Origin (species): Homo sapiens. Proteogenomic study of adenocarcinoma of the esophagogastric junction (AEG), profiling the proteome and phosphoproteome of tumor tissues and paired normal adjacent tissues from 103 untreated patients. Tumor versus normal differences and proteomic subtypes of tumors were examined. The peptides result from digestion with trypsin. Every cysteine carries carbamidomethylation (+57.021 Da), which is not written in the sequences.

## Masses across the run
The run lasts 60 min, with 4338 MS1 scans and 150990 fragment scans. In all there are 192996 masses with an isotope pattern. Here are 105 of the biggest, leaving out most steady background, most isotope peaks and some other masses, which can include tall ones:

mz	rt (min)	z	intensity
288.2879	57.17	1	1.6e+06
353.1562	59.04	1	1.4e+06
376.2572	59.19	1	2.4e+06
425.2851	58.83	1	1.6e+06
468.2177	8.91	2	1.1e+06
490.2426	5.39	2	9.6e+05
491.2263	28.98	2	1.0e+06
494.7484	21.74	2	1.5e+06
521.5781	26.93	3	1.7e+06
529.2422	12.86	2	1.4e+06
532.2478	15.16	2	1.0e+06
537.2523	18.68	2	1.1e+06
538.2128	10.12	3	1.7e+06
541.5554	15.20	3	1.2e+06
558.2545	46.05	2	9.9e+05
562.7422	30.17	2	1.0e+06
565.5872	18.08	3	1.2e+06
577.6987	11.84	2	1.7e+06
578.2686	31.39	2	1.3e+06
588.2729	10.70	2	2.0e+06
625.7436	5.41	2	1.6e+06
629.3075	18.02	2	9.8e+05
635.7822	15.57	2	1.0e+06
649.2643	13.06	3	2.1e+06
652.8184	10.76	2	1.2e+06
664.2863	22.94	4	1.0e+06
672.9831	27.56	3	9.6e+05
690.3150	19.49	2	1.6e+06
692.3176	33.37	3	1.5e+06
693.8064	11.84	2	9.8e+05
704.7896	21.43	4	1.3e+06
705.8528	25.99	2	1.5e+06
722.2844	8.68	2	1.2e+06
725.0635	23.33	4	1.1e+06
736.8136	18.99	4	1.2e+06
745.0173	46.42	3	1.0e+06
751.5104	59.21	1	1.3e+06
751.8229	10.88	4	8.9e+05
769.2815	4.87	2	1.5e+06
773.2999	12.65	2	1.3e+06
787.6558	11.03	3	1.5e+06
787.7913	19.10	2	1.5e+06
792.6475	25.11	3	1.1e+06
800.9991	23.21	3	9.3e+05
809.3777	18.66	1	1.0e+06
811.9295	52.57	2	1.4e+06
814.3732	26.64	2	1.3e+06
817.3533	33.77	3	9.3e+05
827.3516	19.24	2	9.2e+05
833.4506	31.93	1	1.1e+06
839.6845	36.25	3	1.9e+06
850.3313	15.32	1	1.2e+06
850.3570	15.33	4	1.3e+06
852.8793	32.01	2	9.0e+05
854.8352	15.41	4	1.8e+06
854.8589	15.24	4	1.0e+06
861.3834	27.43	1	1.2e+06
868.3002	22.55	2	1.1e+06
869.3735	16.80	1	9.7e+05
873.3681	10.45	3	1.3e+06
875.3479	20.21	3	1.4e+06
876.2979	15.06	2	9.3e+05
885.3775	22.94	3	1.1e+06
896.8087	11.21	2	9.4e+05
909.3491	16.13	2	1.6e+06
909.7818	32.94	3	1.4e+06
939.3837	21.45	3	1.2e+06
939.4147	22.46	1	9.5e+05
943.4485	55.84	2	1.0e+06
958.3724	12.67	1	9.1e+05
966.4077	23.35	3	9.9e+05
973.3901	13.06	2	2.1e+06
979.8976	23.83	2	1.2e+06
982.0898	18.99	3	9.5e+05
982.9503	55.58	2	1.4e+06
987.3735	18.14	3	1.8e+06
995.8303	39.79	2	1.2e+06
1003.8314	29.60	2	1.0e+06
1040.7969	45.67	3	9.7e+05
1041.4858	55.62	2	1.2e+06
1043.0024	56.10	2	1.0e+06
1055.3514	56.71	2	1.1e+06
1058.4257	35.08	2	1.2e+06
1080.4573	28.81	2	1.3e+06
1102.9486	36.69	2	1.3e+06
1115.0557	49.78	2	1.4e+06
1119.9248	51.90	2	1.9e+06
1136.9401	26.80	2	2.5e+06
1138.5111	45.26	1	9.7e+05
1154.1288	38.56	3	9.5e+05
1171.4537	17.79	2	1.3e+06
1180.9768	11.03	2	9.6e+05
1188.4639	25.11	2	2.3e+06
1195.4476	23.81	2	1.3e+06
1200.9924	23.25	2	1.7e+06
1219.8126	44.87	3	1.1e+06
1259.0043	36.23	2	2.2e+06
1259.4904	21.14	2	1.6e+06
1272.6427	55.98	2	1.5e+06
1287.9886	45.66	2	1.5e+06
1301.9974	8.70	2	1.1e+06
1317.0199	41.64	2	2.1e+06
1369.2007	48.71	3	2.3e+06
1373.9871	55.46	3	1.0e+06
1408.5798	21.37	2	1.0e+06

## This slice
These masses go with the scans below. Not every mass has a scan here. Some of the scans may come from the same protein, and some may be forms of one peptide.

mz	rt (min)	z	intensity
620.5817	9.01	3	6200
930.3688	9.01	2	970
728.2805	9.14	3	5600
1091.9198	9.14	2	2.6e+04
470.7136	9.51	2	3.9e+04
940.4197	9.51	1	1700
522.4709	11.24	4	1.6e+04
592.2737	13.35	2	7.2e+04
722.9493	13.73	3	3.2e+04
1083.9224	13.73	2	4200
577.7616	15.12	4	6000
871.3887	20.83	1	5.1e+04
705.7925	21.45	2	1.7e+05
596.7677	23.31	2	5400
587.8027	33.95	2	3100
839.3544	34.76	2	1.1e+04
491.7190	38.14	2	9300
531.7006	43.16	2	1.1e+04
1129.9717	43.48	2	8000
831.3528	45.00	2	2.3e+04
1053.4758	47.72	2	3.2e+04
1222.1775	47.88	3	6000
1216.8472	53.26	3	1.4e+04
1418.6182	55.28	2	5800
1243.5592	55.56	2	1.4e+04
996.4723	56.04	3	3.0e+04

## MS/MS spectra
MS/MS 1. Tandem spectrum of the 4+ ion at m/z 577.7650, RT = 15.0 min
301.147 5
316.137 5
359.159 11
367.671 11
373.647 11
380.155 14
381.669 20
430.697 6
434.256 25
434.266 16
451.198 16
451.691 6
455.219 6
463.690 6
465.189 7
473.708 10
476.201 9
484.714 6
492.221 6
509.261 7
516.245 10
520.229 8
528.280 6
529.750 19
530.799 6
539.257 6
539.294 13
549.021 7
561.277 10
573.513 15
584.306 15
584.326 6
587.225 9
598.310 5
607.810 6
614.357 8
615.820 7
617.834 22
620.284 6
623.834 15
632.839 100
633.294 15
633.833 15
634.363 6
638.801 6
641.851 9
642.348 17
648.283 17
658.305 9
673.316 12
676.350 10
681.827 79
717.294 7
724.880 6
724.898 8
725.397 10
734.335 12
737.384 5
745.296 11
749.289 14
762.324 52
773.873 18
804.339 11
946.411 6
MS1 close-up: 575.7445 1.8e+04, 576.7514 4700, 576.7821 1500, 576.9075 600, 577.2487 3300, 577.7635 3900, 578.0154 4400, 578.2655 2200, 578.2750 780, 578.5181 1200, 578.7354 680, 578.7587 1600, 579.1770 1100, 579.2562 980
Proposed peptide: GTHHSQNPSPGSSS(ph)PRPSVVGR, 0.70 / GTHHSQNPSPGSS(ph)SPRPSVVGR, 0.15 / none of these, 0.15
Annotated peaks, assuming the first: [(316.137, "b9³⁺"), (381.669, "b7²⁺"), (434.266, "y8²⁺"), (465.189, "b9-NH3²⁺"), (473.708, "b9²⁺"), (516.245, "y15³⁺"), (520.229, "b5"), (561.277, "y10²⁺"), (573.513, "parent-NH3⁴⁺"), (584.306, "y12-H3PO4²⁺"), (614.357, "y6"), (620.284, "a6"), (632.839, "y13-H3PO4²⁺"), (633.294, "y12²⁺"), (648.283, "b6"), (673.316, "y13-NH3²⁺"), (676.350, "y14-H3PO4²⁺"), (681.827, "y13²⁺"), (724.880, "y15-H3PO4²⁺"), (734.335, "a7"), (745.296, "b7-NH3"), (762.324, "b7"), (773.873, "y15²⁺"), (946.411, "b9")]

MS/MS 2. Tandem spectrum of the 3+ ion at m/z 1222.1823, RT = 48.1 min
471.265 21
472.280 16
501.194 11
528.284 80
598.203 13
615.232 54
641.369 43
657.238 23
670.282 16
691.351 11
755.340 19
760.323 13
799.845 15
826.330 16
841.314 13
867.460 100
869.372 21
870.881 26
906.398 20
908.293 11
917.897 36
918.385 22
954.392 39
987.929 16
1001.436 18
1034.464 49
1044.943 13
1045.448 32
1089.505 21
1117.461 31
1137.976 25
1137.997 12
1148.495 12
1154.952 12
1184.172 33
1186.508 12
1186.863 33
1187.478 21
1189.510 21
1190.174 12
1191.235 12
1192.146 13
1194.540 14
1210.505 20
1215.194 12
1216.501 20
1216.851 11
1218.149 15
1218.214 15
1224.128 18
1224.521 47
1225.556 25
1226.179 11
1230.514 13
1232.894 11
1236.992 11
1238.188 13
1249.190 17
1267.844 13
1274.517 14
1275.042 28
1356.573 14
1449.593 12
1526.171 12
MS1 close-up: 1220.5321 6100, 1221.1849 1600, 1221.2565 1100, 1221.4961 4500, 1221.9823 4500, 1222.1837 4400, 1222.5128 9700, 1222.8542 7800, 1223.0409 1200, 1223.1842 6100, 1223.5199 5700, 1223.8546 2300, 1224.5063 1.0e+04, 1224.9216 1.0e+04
Proposed peptide: GAEQDNPNQYSWGENYAGSSGLM(ox)SAS(ph)PELGPAQR, 0.98
Annotated peaks: [(471.265, "y4"), (501.194, "b5"), (528.284, "y5"), (598.203, "b6-NH3"), (615.232, "b6"), (641.369, "y6"), (670.282, "y12²⁺"), (755.340, "y14²⁺"), (826.330, "b8"), (867.460, "y8"), (870.881, "y17²⁺"), (906.398, "y18²⁺"), (954.392, "b9"), (987.929, "y19²⁺"), (1034.464, "y9"), (1044.943, "y20²⁺"), (1045.448, "y20²⁺+i"), (1117.461, "b10"), (1137.997, "y22²⁺"), (1189.510, "parent-H3PO4³⁺"), (1216.501, "parent-NH3³⁺"), (1225.556, "y24-H3PO4²⁺"), (1274.517, "y24²⁺")]

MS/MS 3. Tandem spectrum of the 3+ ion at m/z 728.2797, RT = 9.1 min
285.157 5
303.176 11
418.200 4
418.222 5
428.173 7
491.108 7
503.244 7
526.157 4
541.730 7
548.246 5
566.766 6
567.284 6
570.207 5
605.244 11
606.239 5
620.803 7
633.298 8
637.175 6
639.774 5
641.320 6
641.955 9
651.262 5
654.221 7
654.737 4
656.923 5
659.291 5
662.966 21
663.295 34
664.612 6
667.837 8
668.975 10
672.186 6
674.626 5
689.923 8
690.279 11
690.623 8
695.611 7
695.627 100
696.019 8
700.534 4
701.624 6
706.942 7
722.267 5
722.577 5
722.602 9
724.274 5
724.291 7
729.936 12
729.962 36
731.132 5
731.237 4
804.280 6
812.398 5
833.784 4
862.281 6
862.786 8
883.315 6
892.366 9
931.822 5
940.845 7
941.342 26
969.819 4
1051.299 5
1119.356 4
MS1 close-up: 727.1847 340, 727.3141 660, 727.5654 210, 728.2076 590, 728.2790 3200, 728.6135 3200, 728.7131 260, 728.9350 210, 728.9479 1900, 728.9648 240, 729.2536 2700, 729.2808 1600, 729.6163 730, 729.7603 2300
Proposed peptide: S(ph)RS(ph)CREDQKPVM(ox)DDQR, 0.90
Annotated peaks: [(303.176, "y2"), (418.200, "y3"), (491.108, "b3"), (526.157, "b7²⁺"), (566.766, "y9²⁺"), (605.244, "b9-H3PO4²⁺"), (654.221, "b9²⁺"), (695.627, "parent-H3PO4³⁺"), (722.267, "parent-H2O³⁺"), (722.602, "parent-NH3³⁺"), (883.315, "b13²⁺"), (931.822, "b14-H2O²⁺"), (940.845, "b14²⁺"), (1051.299, "b7")]

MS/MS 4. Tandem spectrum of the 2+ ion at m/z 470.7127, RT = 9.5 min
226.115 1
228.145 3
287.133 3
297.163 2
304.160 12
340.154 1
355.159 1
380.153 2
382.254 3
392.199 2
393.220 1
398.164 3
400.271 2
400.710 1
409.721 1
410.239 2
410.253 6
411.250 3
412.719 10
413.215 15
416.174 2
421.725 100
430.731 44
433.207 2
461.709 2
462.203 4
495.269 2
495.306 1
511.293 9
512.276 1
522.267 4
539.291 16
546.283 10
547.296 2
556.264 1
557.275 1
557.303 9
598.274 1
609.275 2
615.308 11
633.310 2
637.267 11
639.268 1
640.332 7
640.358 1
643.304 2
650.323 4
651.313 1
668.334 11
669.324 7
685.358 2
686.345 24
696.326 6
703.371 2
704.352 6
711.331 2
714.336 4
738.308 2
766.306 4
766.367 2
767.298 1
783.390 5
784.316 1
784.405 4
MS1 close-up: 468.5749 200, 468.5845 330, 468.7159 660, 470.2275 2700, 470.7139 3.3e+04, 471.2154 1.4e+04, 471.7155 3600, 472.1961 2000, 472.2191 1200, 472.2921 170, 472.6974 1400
Proposed peptide: RAS(ph)LEER, 0.99
Annotated peaks: [(228.145, "b2"), (287.133, "y2-NH3"), (297.163, "b3-H3PO4"), (304.160, "y2"), (410.253, "b4-H3PO4"), (416.174, "y3-NH3"), (421.725, "parent-H3PO4²⁺"), (433.207, "y3"), (461.709, "parent-H2O²⁺"), (462.203, "parent-NH3²⁺"), (539.291, "b5-H3PO4"), (546.283, "y4"), (609.275, "a5"), (615.308, "y5-H3PO4"), (637.267, "b5"), (668.334, "b6-H3PO4"), (686.345, "y6-H3PO4"), (738.308, "a6"), (766.306, "b6"), (767.298, "y6-NH3"), (784.316, "y6")]

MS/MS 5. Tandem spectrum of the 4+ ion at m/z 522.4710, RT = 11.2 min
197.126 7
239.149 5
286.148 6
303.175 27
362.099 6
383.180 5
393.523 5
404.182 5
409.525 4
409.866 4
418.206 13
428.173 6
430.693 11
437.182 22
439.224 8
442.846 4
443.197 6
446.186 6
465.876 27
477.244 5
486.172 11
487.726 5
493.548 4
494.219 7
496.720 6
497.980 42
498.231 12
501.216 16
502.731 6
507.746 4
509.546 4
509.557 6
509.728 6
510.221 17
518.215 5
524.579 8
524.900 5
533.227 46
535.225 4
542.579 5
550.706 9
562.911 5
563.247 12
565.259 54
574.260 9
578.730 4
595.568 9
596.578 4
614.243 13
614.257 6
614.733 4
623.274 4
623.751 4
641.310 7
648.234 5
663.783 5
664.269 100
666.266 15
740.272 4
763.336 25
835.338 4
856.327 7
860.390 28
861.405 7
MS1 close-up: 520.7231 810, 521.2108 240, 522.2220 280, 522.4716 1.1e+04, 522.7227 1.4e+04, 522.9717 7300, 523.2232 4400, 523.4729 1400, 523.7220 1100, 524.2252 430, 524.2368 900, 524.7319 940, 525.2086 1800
Relative to scan 3, the neutral mass is about 95.96 Da lighter. The peaks in common include scan 3's y2 and y3. Shifted by that mass, divided by the ion's charge: scan 3's b13²⁺ to 835.338.
Proposed peptide: S(ph)RSCREDQKPVMDDQR, 0.75 / SRS(ph)CREDQKPVMDDQR, 0.25
Annotated peaks, assuming the first: [(197.126, "int PV"), (286.148, "y2-NH3"), (303.175, "y2"), (362.099, "int MDD"), (418.206, "y3"), (430.693, "y7²⁺"), (437.182, "b7-H3PO4²⁺"), (443.197, "int PVMD"), (486.172, "b7²⁺"), (497.980, "parent-H3PO4⁴⁺"), (498.231, "parent-H3PO4⁴⁺+i"), (501.216, "b8-H3PO4²⁺"), (518.215, "parent-NH3⁴⁺"), (533.227, "y4"), (565.259, "b9-H3PO4²⁺"), (595.568, "b14³⁺"), (614.257, "b9²⁺"), (664.269, "y5"), (763.336, "y6"), (835.338, "b13²⁺"), (856.327, "b6"), (860.390, "y7")]

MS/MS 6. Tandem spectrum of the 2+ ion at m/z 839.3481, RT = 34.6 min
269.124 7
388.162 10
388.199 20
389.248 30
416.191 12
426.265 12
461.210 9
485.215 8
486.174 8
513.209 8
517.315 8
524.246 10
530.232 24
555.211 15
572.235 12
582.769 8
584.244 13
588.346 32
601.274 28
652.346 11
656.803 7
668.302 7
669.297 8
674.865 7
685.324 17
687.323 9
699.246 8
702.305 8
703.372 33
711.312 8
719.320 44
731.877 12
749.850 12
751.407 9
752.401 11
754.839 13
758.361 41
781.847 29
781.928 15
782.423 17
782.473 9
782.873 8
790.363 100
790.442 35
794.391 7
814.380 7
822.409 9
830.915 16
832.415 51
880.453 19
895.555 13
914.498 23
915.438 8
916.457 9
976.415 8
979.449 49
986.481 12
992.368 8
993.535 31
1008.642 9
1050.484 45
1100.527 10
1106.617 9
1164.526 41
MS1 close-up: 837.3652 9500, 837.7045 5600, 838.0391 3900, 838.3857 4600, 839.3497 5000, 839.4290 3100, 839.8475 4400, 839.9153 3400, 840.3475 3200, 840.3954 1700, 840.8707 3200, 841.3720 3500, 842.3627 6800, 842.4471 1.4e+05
Proposed peptide: AAS(ph)GFNAM(ox)EDAQTLR, 0.99
Annotated peaks: [(269.124, "b4-H3PO4"), (389.248, "y3"), (416.191, "b5-H3PO4"), (517.315, "y4"), (530.232, "b6-H3PO4"), (582.769, "y10²⁺"), (588.346, "y5"), (601.274, "b7-H3PO4"), (699.246, "b7"), (703.372, "y6"), (719.320, "y13-H3PO4²⁺"), (754.839, "y14-H3PO4²⁺"), (790.363, "parent-H3PO4²⁺"), (832.415, "y7"), (979.449, "y8"), (992.368, "b10-H3PO4"), (1050.484, "y9"), (1100.527, "y10-CH4SO"), (1164.526, "y10")]

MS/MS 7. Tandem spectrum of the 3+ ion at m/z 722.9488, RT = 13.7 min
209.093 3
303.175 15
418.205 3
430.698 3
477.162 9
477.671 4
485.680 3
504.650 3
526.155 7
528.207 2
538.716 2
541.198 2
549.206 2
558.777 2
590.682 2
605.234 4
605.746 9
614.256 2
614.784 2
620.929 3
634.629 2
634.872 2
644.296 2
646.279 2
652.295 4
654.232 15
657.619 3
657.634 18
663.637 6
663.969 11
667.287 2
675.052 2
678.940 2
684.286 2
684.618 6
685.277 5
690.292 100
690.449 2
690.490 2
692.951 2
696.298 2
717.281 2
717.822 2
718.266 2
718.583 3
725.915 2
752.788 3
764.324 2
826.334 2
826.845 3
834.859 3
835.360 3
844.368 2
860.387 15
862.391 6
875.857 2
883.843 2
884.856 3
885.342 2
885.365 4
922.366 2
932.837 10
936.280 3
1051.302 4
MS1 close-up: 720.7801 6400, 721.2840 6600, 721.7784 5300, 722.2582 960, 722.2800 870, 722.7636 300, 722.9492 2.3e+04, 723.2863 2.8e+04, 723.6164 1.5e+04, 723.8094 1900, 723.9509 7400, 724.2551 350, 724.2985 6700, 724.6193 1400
Relative to scan 3, the neutral mass is about 15.99 Da lighter. Shared peaks include that scan's b7, b7²⁺, b9²⁺, y2 and y3. Shifted by that mass, divided by the ion's charge: that scan's b14²⁺ to 932.837, y9²⁺ to 558.777.
Proposed peptide: S(ph)RS(ph)CREDQKPVMDDQR, 0.90
Annotated peaks: [(303.175, "y2"), (418.205, "y3"), (430.698, "y7²⁺"), (477.162, "b7-H3PO4²⁺"), (526.155, "b7²⁺"), (541.198, "b8-H3PO4²⁺"), (558.777, "y9²⁺"), (605.234, "b9-H3PO4²⁺"), (654.232, "b9²⁺"), (667.287, "y15³⁺"), (690.292, "parent-H3PO4³⁺"), (717.281, "parent-NH3³⁺"), (826.334, "b13-H3PO4²⁺"), (860.387, "y7"), (883.843, "b14-H3PO4²⁺"), (922.366, "y14²⁺"), (932.837, "b14²⁺"), (936.280, "b6"), (1051.302, "b7")]

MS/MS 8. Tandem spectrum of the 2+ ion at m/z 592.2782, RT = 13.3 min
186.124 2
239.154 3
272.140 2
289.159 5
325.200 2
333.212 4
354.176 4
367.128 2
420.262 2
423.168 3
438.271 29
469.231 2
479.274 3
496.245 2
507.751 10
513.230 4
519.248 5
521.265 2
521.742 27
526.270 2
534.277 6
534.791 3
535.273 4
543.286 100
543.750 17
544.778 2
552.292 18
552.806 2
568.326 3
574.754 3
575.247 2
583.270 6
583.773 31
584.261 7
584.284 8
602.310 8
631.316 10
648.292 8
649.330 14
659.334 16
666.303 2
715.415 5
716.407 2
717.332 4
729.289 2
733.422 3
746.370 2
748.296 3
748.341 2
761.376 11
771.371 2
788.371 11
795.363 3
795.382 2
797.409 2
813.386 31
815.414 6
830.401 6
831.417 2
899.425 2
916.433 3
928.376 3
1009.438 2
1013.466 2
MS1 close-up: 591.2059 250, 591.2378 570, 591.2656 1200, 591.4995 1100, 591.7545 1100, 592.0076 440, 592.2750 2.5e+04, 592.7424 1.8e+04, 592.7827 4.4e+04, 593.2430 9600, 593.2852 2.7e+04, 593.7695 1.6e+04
Proposed peptide: VRS(ph)LETENR, 0.99
Annotated peaks: [(239.154, "b2-NH3"), (272.140, "y2-NH3"), (289.159, "y2"), (325.200, "b3-H3PO4"), (423.168, "b3"), (519.248, "y4"), (543.286, "parent-H3PO4²⁺"), (583.270, "parent-H2O²⁺"), (583.773, "parent-NH3²⁺"), (648.292, "y5"), (748.341, "b6-H2O"), (761.376, "y6"), (797.409, "b7-H3PO4"), (830.401, "y7-H3PO4"), (928.376, "y7"), (1009.438, "b8")]

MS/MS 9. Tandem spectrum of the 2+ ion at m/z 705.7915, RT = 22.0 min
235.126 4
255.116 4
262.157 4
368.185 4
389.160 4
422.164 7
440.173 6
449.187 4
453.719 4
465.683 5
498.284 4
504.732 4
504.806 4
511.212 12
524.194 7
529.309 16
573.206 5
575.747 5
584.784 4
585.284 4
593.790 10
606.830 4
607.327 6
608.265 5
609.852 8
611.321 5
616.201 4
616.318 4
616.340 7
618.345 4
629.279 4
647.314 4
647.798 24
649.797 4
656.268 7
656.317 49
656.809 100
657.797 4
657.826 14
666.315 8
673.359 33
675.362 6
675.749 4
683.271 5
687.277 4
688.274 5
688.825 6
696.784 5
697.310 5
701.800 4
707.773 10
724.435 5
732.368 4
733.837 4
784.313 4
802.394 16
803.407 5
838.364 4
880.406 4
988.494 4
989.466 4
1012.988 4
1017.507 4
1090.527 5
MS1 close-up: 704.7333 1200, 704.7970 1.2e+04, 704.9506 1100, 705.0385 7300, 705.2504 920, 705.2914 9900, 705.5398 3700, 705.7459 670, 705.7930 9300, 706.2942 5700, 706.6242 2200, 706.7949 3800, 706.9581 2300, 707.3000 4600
Proposed peptide: GS(ph)PTDAEGSPGLSR, 0.60 / GSPT(ph)DAEGSPGLSR, 0.30
Annotated peaks, assuming the first: [(440.173, "b5-H3PO4"), (511.212, "b6-H3PO4"), (529.309, "y5"), (584.784, "y12-H2O²⁺"), (585.284, "y12-NH3²⁺"), (593.790, "y12²⁺"), (616.340, "y6"), (656.809, "parent-H3PO4²⁺"), (673.359, "y7"), (696.784, "parent-H2O²⁺"), (784.313, "b9-H3PO4"), (802.394, "y8")]

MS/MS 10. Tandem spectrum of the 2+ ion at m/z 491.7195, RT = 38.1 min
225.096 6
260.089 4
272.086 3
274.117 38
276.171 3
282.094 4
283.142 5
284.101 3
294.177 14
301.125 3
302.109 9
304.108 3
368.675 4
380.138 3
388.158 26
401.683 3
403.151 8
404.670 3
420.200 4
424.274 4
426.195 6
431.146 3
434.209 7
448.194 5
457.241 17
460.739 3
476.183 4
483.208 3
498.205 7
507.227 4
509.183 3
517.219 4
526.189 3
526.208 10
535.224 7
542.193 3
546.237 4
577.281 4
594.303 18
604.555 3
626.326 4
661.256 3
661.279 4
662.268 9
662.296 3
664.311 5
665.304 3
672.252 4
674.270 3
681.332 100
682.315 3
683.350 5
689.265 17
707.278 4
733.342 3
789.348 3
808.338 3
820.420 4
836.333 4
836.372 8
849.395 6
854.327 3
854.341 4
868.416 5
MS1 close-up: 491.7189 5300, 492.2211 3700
Proposed peptide: DWSHYFK, 0.99
Annotated peaks: [(225.096, "int SH"), (274.117, "a2"), (276.171, "y2-H2O"), (284.101, "b2-H2O"), (294.177, "y2"), (301.125, "int HY"), (302.109, "b2"), (388.158, "int SHY"), (434.209, "y6²⁺"), (448.194, "int HYF"), (457.241, "y3"), (483.208, "parent-NH3²⁺"), (498.205, "a4"), (526.208, "b4"), (535.224, "int SHYF"), (577.281, "y4-NH3"), (594.303, "y4"), (664.311, "y5-NH3"), (681.332, "y5"), (689.265, "b5"), (808.338, "a6"), (836.333, "b6"), (849.395, "y6-H2O")]

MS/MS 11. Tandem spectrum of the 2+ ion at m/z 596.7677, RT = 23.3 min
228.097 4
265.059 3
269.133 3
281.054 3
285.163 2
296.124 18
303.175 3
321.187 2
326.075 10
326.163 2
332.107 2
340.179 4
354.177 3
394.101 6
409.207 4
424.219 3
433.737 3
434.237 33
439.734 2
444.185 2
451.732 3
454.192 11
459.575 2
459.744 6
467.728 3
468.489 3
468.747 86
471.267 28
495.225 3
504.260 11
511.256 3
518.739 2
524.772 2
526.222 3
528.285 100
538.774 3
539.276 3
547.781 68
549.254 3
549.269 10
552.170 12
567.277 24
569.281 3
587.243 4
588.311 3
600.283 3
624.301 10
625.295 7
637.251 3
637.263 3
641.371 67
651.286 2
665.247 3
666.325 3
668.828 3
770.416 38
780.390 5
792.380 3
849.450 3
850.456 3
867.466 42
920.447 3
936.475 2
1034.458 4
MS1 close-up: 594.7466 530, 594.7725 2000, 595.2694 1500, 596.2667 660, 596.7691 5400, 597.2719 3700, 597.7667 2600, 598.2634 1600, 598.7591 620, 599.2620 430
Compared with scan 2, this peptide measures about 2472.00 Da lighter. Recurring here: that scan's y4, y5, y6, y8 and y9.
Proposed peptide: SAS(ph)PELGPAQR, 0.99
Annotated peaks: [(228.097, "b3-H3PO4"), (265.059, "int S(ph)P"), (303.175, "y2"), (321.187, "y6²⁺"), (326.075, "b3"), (354.177, "int GPAQ"), (394.101, "int S(ph)PE"), (434.237, "y8²⁺"), (454.192, "b5-H3PO4"), (468.747, "y9-H3PO4²⁺"), (471.267, "y4"), (504.260, "y10-H3PO4²⁺"), (511.256, "y5-NH3"), (528.285, "y5"), (547.781, "parent-H3PO4²⁺"), (552.170, "b5"), (567.277, "b6-H3PO4"), (624.301, "b7-H3PO4"), (641.371, "y6"), (665.247, "b6"), (770.416, "y7"), (792.380, "b9-H3PO4"), (849.450, "y8-H2O"), (850.456, "y8-NH3"), (867.466, "y8"), (920.447, "b10-H3PO4"), (936.475, "y9-H3PO4"), (1034.458, "y9")]

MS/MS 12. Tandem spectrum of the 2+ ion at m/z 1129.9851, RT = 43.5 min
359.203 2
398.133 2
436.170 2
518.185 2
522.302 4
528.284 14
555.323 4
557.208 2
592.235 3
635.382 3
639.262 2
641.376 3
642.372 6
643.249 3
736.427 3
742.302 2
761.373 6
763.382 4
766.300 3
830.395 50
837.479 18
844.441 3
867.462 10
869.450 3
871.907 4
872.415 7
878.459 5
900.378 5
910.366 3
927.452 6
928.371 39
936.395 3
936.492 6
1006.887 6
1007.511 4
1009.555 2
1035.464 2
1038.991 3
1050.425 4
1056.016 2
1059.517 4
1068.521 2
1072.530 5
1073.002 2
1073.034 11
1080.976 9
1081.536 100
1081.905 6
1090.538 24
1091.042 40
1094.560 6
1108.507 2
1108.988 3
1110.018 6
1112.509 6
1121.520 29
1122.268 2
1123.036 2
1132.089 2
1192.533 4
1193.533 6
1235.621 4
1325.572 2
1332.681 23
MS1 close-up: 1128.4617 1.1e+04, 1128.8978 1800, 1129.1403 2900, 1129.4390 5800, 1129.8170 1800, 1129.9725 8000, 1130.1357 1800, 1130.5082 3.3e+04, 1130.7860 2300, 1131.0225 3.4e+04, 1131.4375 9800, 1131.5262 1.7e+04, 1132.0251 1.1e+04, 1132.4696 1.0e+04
Against scan 11, the neutral mass is about 1066.43 Da heavier. The peaks in common include scan 11's y5, y6 and y8.
Proposed peptide: GENYAGSSGLMSAS(ph)PELGPAQR, 0.85 / none of these, 0.15
Annotated peaks: [(518.185, "b5-NH3"), (528.284, "y5"), (592.235, "b6"), (641.376, "y6"), (766.300, "b8"), (867.462, "y8"), (936.395, "b10"), (936.492, "y9-H3PO4"), (1007.511, "y10-H3PO4"), (1050.425, "b11-NH3"), (1094.560, "y11-H3PO4"), (1192.533, "y11"), (1193.533, "y11+i")]

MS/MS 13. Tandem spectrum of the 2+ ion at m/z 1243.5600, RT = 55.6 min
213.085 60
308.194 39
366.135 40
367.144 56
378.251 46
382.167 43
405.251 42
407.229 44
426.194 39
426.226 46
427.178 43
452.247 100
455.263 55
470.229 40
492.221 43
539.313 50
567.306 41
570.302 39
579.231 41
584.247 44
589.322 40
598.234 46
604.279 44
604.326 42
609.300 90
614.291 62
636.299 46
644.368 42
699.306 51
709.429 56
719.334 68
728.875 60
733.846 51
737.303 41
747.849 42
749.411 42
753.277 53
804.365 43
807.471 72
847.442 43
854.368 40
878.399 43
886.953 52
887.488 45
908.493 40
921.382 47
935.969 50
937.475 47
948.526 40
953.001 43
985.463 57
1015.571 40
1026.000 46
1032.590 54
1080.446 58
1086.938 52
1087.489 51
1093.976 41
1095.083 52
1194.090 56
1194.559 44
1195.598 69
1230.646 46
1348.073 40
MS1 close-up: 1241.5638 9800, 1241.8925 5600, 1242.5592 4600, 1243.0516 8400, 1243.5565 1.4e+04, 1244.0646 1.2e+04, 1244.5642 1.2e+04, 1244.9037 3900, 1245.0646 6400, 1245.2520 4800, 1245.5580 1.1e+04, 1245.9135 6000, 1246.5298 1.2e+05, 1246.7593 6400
Proposed peptide: none found

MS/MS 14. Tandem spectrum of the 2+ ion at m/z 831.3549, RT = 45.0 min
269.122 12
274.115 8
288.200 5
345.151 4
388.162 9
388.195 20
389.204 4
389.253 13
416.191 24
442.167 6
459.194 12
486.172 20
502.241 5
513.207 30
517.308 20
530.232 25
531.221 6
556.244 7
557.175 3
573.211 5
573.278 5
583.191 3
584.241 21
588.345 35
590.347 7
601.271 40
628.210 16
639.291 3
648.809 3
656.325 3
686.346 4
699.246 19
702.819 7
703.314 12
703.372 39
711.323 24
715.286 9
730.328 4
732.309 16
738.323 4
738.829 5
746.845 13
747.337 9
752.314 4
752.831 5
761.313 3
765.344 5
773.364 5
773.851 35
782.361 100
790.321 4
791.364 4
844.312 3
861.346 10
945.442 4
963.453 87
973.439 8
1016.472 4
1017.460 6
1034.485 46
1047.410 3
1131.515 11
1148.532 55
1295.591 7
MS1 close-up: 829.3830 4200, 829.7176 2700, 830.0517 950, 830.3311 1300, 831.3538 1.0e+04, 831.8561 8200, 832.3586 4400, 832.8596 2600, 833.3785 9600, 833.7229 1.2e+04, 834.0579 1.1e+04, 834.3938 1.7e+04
Relative to scan 6, the neutral mass is about 15.99 Da lighter. Shared peaks include that scan's b7, y3, y4, y5 and y6. Shifted by that mass: that scan's y8 to 963.453, y9 to 1034.485, y10 to 1148.532.
Proposed peptide: AAS(ph)GFNAMEDAQTLR, 0.99
Annotated peaks: [(269.122, "b4-H3PO4"), (288.200, "y2"), (389.253, "y3"), (416.191, "b5-H3PO4"), (517.308, "y4"), (530.232, "b6-H3PO4"), (588.345, "y5"), (601.271, "b7-H3PO4"), (628.210, "b6"), (639.291, "y11-H2O²⁺"), (686.346, "y6-NH3"), (699.246, "b7"), (703.372, "y6"), (711.323, "y13-H3PO4²⁺"), (732.309, "b8-H3PO4"), (746.845, "y14-H3PO4²⁺"), (782.361, "parent-H3PO4²⁺"), (861.346, "b9-H3PO4"), (945.442, "y8-H2O"), (963.453, "y8"), (1016.472, "y9-H2O"), (1017.460, "y9-NH3"), (1034.485, "y9"), (1047.410, "b11-H3PO4"), (1131.515, "y10-NH3"), (1148.532, "y10"), (1295.591, "y11")]

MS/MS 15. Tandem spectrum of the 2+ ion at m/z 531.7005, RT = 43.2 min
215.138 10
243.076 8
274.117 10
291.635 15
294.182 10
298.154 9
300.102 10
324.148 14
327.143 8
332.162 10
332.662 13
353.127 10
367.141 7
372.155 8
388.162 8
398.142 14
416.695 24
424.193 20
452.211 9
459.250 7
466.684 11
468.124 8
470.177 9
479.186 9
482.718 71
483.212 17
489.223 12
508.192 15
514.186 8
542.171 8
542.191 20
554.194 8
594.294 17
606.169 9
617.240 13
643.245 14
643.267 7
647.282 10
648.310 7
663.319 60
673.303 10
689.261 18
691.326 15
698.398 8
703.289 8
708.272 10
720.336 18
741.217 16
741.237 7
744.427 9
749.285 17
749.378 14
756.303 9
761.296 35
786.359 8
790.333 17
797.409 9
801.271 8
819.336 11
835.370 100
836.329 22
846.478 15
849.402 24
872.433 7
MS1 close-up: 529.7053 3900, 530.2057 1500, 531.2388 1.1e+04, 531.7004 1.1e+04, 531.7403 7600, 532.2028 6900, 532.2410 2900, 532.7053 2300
Relative to scan 10, the neutral mass is about 79.96 Da heavier. Shared peaks include that scan's y2 and y4. Moved by the same mass: scan 10's b4 to 606.169, y5 to 761.296.
Proposed peptide: DWS(ph)HYFK, 0.99
Annotated peaks: [(274.117, "a2"), (294.182, "y2"), (332.162, "y5-H3PO4²⁺"), (372.155, "y5-H2O²⁺"), (482.718, "parent-H3PO4²⁺"), (508.192, "b4-H3PO4"), (594.294, "y4"), (606.169, "b4"), (663.319, "y5-H3PO4"), (761.296, "y5"), (849.402, "y6-H3PO4")]

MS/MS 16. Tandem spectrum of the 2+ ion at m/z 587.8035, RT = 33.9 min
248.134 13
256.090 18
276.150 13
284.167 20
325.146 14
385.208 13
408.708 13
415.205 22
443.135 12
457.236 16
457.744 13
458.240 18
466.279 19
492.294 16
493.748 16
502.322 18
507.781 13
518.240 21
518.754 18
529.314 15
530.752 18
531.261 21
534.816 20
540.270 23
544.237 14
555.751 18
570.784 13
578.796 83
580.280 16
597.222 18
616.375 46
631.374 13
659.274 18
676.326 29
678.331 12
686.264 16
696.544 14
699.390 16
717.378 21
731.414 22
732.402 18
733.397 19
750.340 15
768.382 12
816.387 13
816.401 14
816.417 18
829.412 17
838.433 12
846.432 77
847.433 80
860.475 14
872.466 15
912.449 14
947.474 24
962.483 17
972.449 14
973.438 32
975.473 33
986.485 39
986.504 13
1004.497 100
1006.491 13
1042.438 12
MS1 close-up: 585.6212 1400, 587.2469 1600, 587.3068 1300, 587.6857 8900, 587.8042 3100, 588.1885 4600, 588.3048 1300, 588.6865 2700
Proposed peptide: GLGTDDNTLIR, 0.95
Annotated peaks: [(415.205, "y7-NH3²⁺"), (493.748, "y9-H2O²⁺"), (578.796, "parent-H2O²⁺"), (616.375, "y5"), (829.412, "y7-NH3"), (846.432, "y7"), (847.433, "y7+i"), (947.474, "y8"), (986.485, "y9-H2O"), (1004.497, "y9")]

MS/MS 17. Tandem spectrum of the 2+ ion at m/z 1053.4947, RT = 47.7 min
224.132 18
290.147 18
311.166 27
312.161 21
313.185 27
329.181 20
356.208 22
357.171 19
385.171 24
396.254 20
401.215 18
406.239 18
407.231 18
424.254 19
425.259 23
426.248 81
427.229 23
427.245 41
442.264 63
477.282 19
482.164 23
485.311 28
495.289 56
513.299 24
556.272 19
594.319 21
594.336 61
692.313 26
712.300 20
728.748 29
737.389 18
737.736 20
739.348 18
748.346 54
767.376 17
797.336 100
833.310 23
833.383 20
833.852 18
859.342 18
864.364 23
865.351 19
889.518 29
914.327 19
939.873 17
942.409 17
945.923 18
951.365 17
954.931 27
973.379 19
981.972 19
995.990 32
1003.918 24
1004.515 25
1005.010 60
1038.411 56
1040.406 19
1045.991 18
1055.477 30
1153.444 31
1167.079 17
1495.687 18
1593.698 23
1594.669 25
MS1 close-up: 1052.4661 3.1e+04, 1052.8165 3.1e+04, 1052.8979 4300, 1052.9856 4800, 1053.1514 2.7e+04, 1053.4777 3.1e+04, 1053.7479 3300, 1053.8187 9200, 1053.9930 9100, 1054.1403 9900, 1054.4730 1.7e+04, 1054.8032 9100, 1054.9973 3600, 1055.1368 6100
Proposed peptide: QISLAPETLDSSGDVS(ph)PGPR, 0.90
Annotated peaks: [(311.166, "b3-H2O"), (312.161, "b3-NH3"), (329.181, "b3"), (424.254, "b4-H2O"), (426.248, "y4"), (442.264, "b4"), (495.289, "b5-H2O"), (513.299, "b5"), (594.336, "y6-H3PO4"), (692.313, "y6"), (748.346, "y15-H3PO4²⁺"), (797.336, "y15²⁺"), (864.364, "y8"), (1004.515, "parent-H3PO4²⁺"), (1038.411, "y10"), (1055.477, "y11-H3PO4"), (1153.444, "y11"), (1495.687, "y15-H3PO4"), (1593.698, "y15")]

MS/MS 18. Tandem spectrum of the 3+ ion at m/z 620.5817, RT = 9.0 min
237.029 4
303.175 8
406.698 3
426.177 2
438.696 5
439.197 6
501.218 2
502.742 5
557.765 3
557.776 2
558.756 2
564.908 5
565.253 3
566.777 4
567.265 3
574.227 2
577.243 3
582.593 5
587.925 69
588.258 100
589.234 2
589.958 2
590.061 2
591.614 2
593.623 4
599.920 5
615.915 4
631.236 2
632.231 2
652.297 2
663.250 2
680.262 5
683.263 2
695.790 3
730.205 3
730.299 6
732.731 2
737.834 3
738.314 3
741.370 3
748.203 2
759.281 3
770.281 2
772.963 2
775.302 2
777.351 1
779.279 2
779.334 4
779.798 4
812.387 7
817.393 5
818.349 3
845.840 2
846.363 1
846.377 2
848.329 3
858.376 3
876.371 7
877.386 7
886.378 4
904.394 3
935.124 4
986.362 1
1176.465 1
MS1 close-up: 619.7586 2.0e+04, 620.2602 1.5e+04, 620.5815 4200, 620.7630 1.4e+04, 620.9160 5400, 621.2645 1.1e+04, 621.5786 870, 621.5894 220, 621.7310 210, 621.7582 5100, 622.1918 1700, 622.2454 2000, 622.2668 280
Proposed peptide: S(ph)CREDQKPVM(ox)DDQR, 0.90
Annotated peaks: [(303.175, "y2"), (406.698, "y7-CH4SO²⁺"), (438.696, "y7²⁺"), (502.742, "y8²⁺"), (557.765, "y9-H2O²⁺"), (566.777, "y9²⁺"), (587.925, "parent-H3PO4³⁺"), (588.258, "parent-H3PO4³⁺+i"), (663.250, "y5-NH3"), (680.262, "y5"), (730.299, "b12-H3PO4²⁺"), (770.281, "b12-H2O²⁺"), (779.279, "b12²⁺"), (779.334, "y6"), (812.387, "y7-CH4SO"), (858.376, "y7-H2O"), (876.371, "y7"), (886.378, "b7-H3PO4")]

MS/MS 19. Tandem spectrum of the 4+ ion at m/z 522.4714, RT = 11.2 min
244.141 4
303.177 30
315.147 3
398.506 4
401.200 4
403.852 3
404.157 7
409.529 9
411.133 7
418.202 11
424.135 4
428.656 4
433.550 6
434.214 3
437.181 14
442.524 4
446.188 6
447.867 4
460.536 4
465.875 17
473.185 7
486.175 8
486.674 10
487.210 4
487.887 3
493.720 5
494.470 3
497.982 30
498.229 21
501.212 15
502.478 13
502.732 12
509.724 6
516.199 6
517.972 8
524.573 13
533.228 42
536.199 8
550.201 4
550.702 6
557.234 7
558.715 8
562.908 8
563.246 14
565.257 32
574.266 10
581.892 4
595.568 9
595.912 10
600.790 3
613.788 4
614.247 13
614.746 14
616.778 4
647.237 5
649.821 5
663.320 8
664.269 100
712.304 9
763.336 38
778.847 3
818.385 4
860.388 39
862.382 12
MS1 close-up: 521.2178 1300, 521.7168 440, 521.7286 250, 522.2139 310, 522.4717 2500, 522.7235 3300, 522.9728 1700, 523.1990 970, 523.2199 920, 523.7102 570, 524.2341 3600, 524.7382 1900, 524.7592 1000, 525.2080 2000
Compared with scan 7, this peptide measures about 79.97 Da lighter. The peaks in common include that scan's y2, y3 and y7. Moved by the same mass, divided by the ion's charge: that scan's b7²⁺ to 486.175, b9²⁺ to 614.247.
Proposed peptide: SRS(ph)CREDQKPVMDDQR, 0.75 / S(ph)RSCREDQKPVMDDQR, 0.20
Annotated peaks, assuming the first: [(244.141, "b2"), (303.177, "y2"), (315.147, "b5-H3PO4²⁺"), (411.133, "b3"), (418.202, "y3"), (428.656, "b6²⁺"), (437.181, "b7-H3PO4²⁺"), (473.185, "b4-H3PO4"), (486.175, "b7²⁺"), (497.982, "parent-H3PO4⁴⁺"), (498.229, "parent-H3PO4⁴⁺+i"), (501.212, "b8-H3PO4²⁺"), (516.199, "y4-NH3"), (517.972, "parent-H2O⁴⁺"), (533.228, "y4"), (550.201, "b8²⁺"), (557.234, "b13³⁺"), (565.257, "b9-H3PO4²⁺"), (595.568, "b14³⁺"), (613.788, "b10-H3PO4²⁺"), (614.247, "b9²⁺"), (614.746, "b9²⁺+i"), (647.237, "y5-NH3"), (663.320, "b11-H3PO4²⁺"), (664.269, "y5"), (712.304, "b11²⁺"), (763.336, "y6"), (860.388, "y7")]

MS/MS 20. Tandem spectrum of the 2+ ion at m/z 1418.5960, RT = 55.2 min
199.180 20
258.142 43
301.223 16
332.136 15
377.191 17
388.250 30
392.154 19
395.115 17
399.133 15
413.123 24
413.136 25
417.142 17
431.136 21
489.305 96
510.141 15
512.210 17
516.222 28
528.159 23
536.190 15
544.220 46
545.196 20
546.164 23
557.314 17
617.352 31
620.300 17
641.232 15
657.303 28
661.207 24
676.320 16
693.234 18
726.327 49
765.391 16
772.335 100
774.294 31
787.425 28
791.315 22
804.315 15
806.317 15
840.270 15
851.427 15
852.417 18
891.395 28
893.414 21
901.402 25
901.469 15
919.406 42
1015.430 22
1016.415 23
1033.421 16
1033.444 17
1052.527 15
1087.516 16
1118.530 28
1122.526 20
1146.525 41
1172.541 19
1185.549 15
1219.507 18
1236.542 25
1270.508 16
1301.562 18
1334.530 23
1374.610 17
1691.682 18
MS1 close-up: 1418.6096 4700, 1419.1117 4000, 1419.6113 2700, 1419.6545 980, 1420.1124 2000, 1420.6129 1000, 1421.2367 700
Proposed peptide: LLEDGEDFNLGDALDSS(ph)NSM(ox)QTIQK, 0.55 / LLEDGEDFNLGDALDS(ph)SNSM(ox)QTIQK, 0.25 / LLEDGEDFNLGDALDSSNS(ph)M(ox)QTIQK, 0.05
Annotated peaks, assuming the first: [(199.180, "a2"), (258.142, "y2-NH3"), (388.250, "y3"), (489.305, "y4"), (617.352, "y5"), (657.303, "b6"), (772.335, "b7"), (787.425, "y7-CH4SO"), (851.427, "y7"), (901.402, "b8-H2O"), (901.469, "y8-CH4SO"), (919.406, "b8"), (1015.430, "b9-H2O"), (1016.415, "b9-NH3"), (1033.444, "b9"), (1118.530, "a10"), (1146.525, "b10"), (1185.549, "b11-H2O"), (1219.507, "y10"), (1236.542, "y11-H3PO4"), (1301.562, "b12-NH3"), (1334.530, "y11")]

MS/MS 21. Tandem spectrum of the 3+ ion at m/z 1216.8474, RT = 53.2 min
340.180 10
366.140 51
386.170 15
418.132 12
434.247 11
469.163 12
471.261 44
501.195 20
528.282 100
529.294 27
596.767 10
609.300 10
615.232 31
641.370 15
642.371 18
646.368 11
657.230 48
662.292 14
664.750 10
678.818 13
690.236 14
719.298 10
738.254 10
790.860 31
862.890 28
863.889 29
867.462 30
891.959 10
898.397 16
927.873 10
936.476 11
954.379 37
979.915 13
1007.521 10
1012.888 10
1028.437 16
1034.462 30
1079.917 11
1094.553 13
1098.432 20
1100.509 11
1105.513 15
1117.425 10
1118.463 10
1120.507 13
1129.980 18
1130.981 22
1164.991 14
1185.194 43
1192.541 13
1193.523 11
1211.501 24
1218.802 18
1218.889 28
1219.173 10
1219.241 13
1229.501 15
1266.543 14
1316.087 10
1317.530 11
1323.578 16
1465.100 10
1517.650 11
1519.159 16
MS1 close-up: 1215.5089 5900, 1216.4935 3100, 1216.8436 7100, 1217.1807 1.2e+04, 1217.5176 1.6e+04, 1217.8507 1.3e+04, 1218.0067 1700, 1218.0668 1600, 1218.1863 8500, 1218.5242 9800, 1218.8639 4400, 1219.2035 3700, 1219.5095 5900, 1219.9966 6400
Compared with scan 2, the neutral mass is about 16.00 Da lighter. The peaks in common include scan 2's b5, b6, b9, y4, y5, y6, y8 and y9. Moved by the same mass, divided by the ion's charge: that scan's y12²⁺ to 662.292, y17²⁺ to 862.890, y18²⁺ to 898.397, y22²⁺ to 1129.980, y24²⁺ to 1266.543.
Proposed peptide: GAEQDNPNQYSWGENYAGSSGLMSAS(ph)PELGPAQR, 0.99
Annotated peaks: [(386.170, "b4"), (471.261, "y4"), (501.195, "b5"), (528.282, "y5"), (596.767, "y11²⁺"), (615.232, "b6"), (641.370, "y6"), (662.292, "y12²⁺"), (790.860, "y15²⁺"), (862.890, "y17²⁺"), (867.462, "y8"), (898.397, "y18²⁺"), (936.476, "y9-H3PO4"), (954.379, "b9"), (1007.521, "y10-H3PO4"), (1028.437, "y20-NH3²⁺"), (1034.462, "y9"), (1094.553, "y11-H3PO4"), (1105.513, "y10"), (1129.980, "y22²⁺"), (1192.541, "y11"), (1266.543, "y24²⁺"), (1323.578, "y12"), (1517.650, "y28²⁺")]

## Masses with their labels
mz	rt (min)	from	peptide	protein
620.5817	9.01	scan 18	S(ph)CREDQKPVM(ox)DDQR	CD74
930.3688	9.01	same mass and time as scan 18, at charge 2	S(ph)CREDQKPVM(ox)DDQR	CD74
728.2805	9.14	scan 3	S(ph)RS(ph)CREDQKPVM(ox)DDQR	CD74
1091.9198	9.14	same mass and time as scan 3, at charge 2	S(ph)RS(ph)CREDQKPVM(ox)DDQR	CD74
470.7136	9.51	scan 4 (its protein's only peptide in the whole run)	RAS(ph)LEER	PEX10 (rests on one peptide)
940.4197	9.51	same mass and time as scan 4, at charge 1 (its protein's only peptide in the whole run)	RAS(ph)LEER	PEX10 (rests on one peptide)
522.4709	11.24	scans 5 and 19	SRS(ph)CREDQKPVMDDQR (site uncertain)	CD74
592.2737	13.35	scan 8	VRS(ph)LETENR	KRT18 (or a close relative)
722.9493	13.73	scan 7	S(ph)RS(ph)CREDQKPVMDDQR	CD74
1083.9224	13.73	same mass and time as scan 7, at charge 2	S(ph)RS(ph)CREDQKPVMDDQR	CD74
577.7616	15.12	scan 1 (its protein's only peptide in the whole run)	GTHHSQNPSPGSSS(ph)PRPSVVGR (site uncertain)	RTTN (rests on one peptide)
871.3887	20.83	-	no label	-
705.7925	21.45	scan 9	GS(ph)PTDAEGSPGLSR (site uncertain)	ARHGEF40
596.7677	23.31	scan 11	SAS(ph)PELGPAQR	PANK4
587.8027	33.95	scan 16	GLGTDDNTLIR	ANXA4
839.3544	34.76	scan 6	AAS(ph)GFNAM(ox)EDAQTLR	ANXA4
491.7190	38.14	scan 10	DWSHYFK	KRT18 (or a close relative)
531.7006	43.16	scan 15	DWS(ph)HYFK	KRT18 (or a close relative)
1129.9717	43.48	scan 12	GENYAGSSGLMSAS(ph)PELGPAQR	PANK4
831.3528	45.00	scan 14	AAS(ph)GFNAMEDAQTLR	ANXA4
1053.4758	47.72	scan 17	QISLAPETLDSSGDVS(ph)PGPR	ARHGEF40
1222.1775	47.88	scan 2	GAEQDNPNQYSWGENYAGSSGLM(ox)SAS(ph)PELGPAQR	PANK4
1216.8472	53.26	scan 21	GAEQDNPNQYSWGENYAGSSGLMSAS(ph)PELGPAQR	PANK4
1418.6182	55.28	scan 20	LLEDGEDFNLGDALDSS(ph)NSM(ox)QTIQK (site uncertain)	KRT18 (or a close relative)
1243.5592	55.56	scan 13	no label	-
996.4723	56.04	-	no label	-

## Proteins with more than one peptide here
- Scans 2, 11, 12 and 21: 3 peptides of 4'-phosphopantetheine phosphatase (PANK4, Q9NVE7). These scans cover residues 368-401 of its 773 residues.
- Scans 3, 5, 7, 18 and 19: 2 peptides of HLA class II histocompatibility antigen gamma chain (CD74, P04233). These scans cover residues 6-21 of its 296 residues.
- Scans 6, 14 and 16: 2 peptides of Annexin A4 (ANXA4, P09525). These scans cover residues 10-24 and 260-270 of its 319 residues.
- Scans 8, 10, 15 and 20: 3 peptides of Keratin, type I cytoskeletal 18 (KRT18, P05783). These scans cover residues 98-106, 125-131 and 383-407 of its 430 residues.
- Scans 9 and 17: 2 peptides of Rho guanine nucleotide exchange factor 40 (ARHGEF40, Q8TER5). These scans cover residues 254-267 and 1459-1478 of its 1519 residues.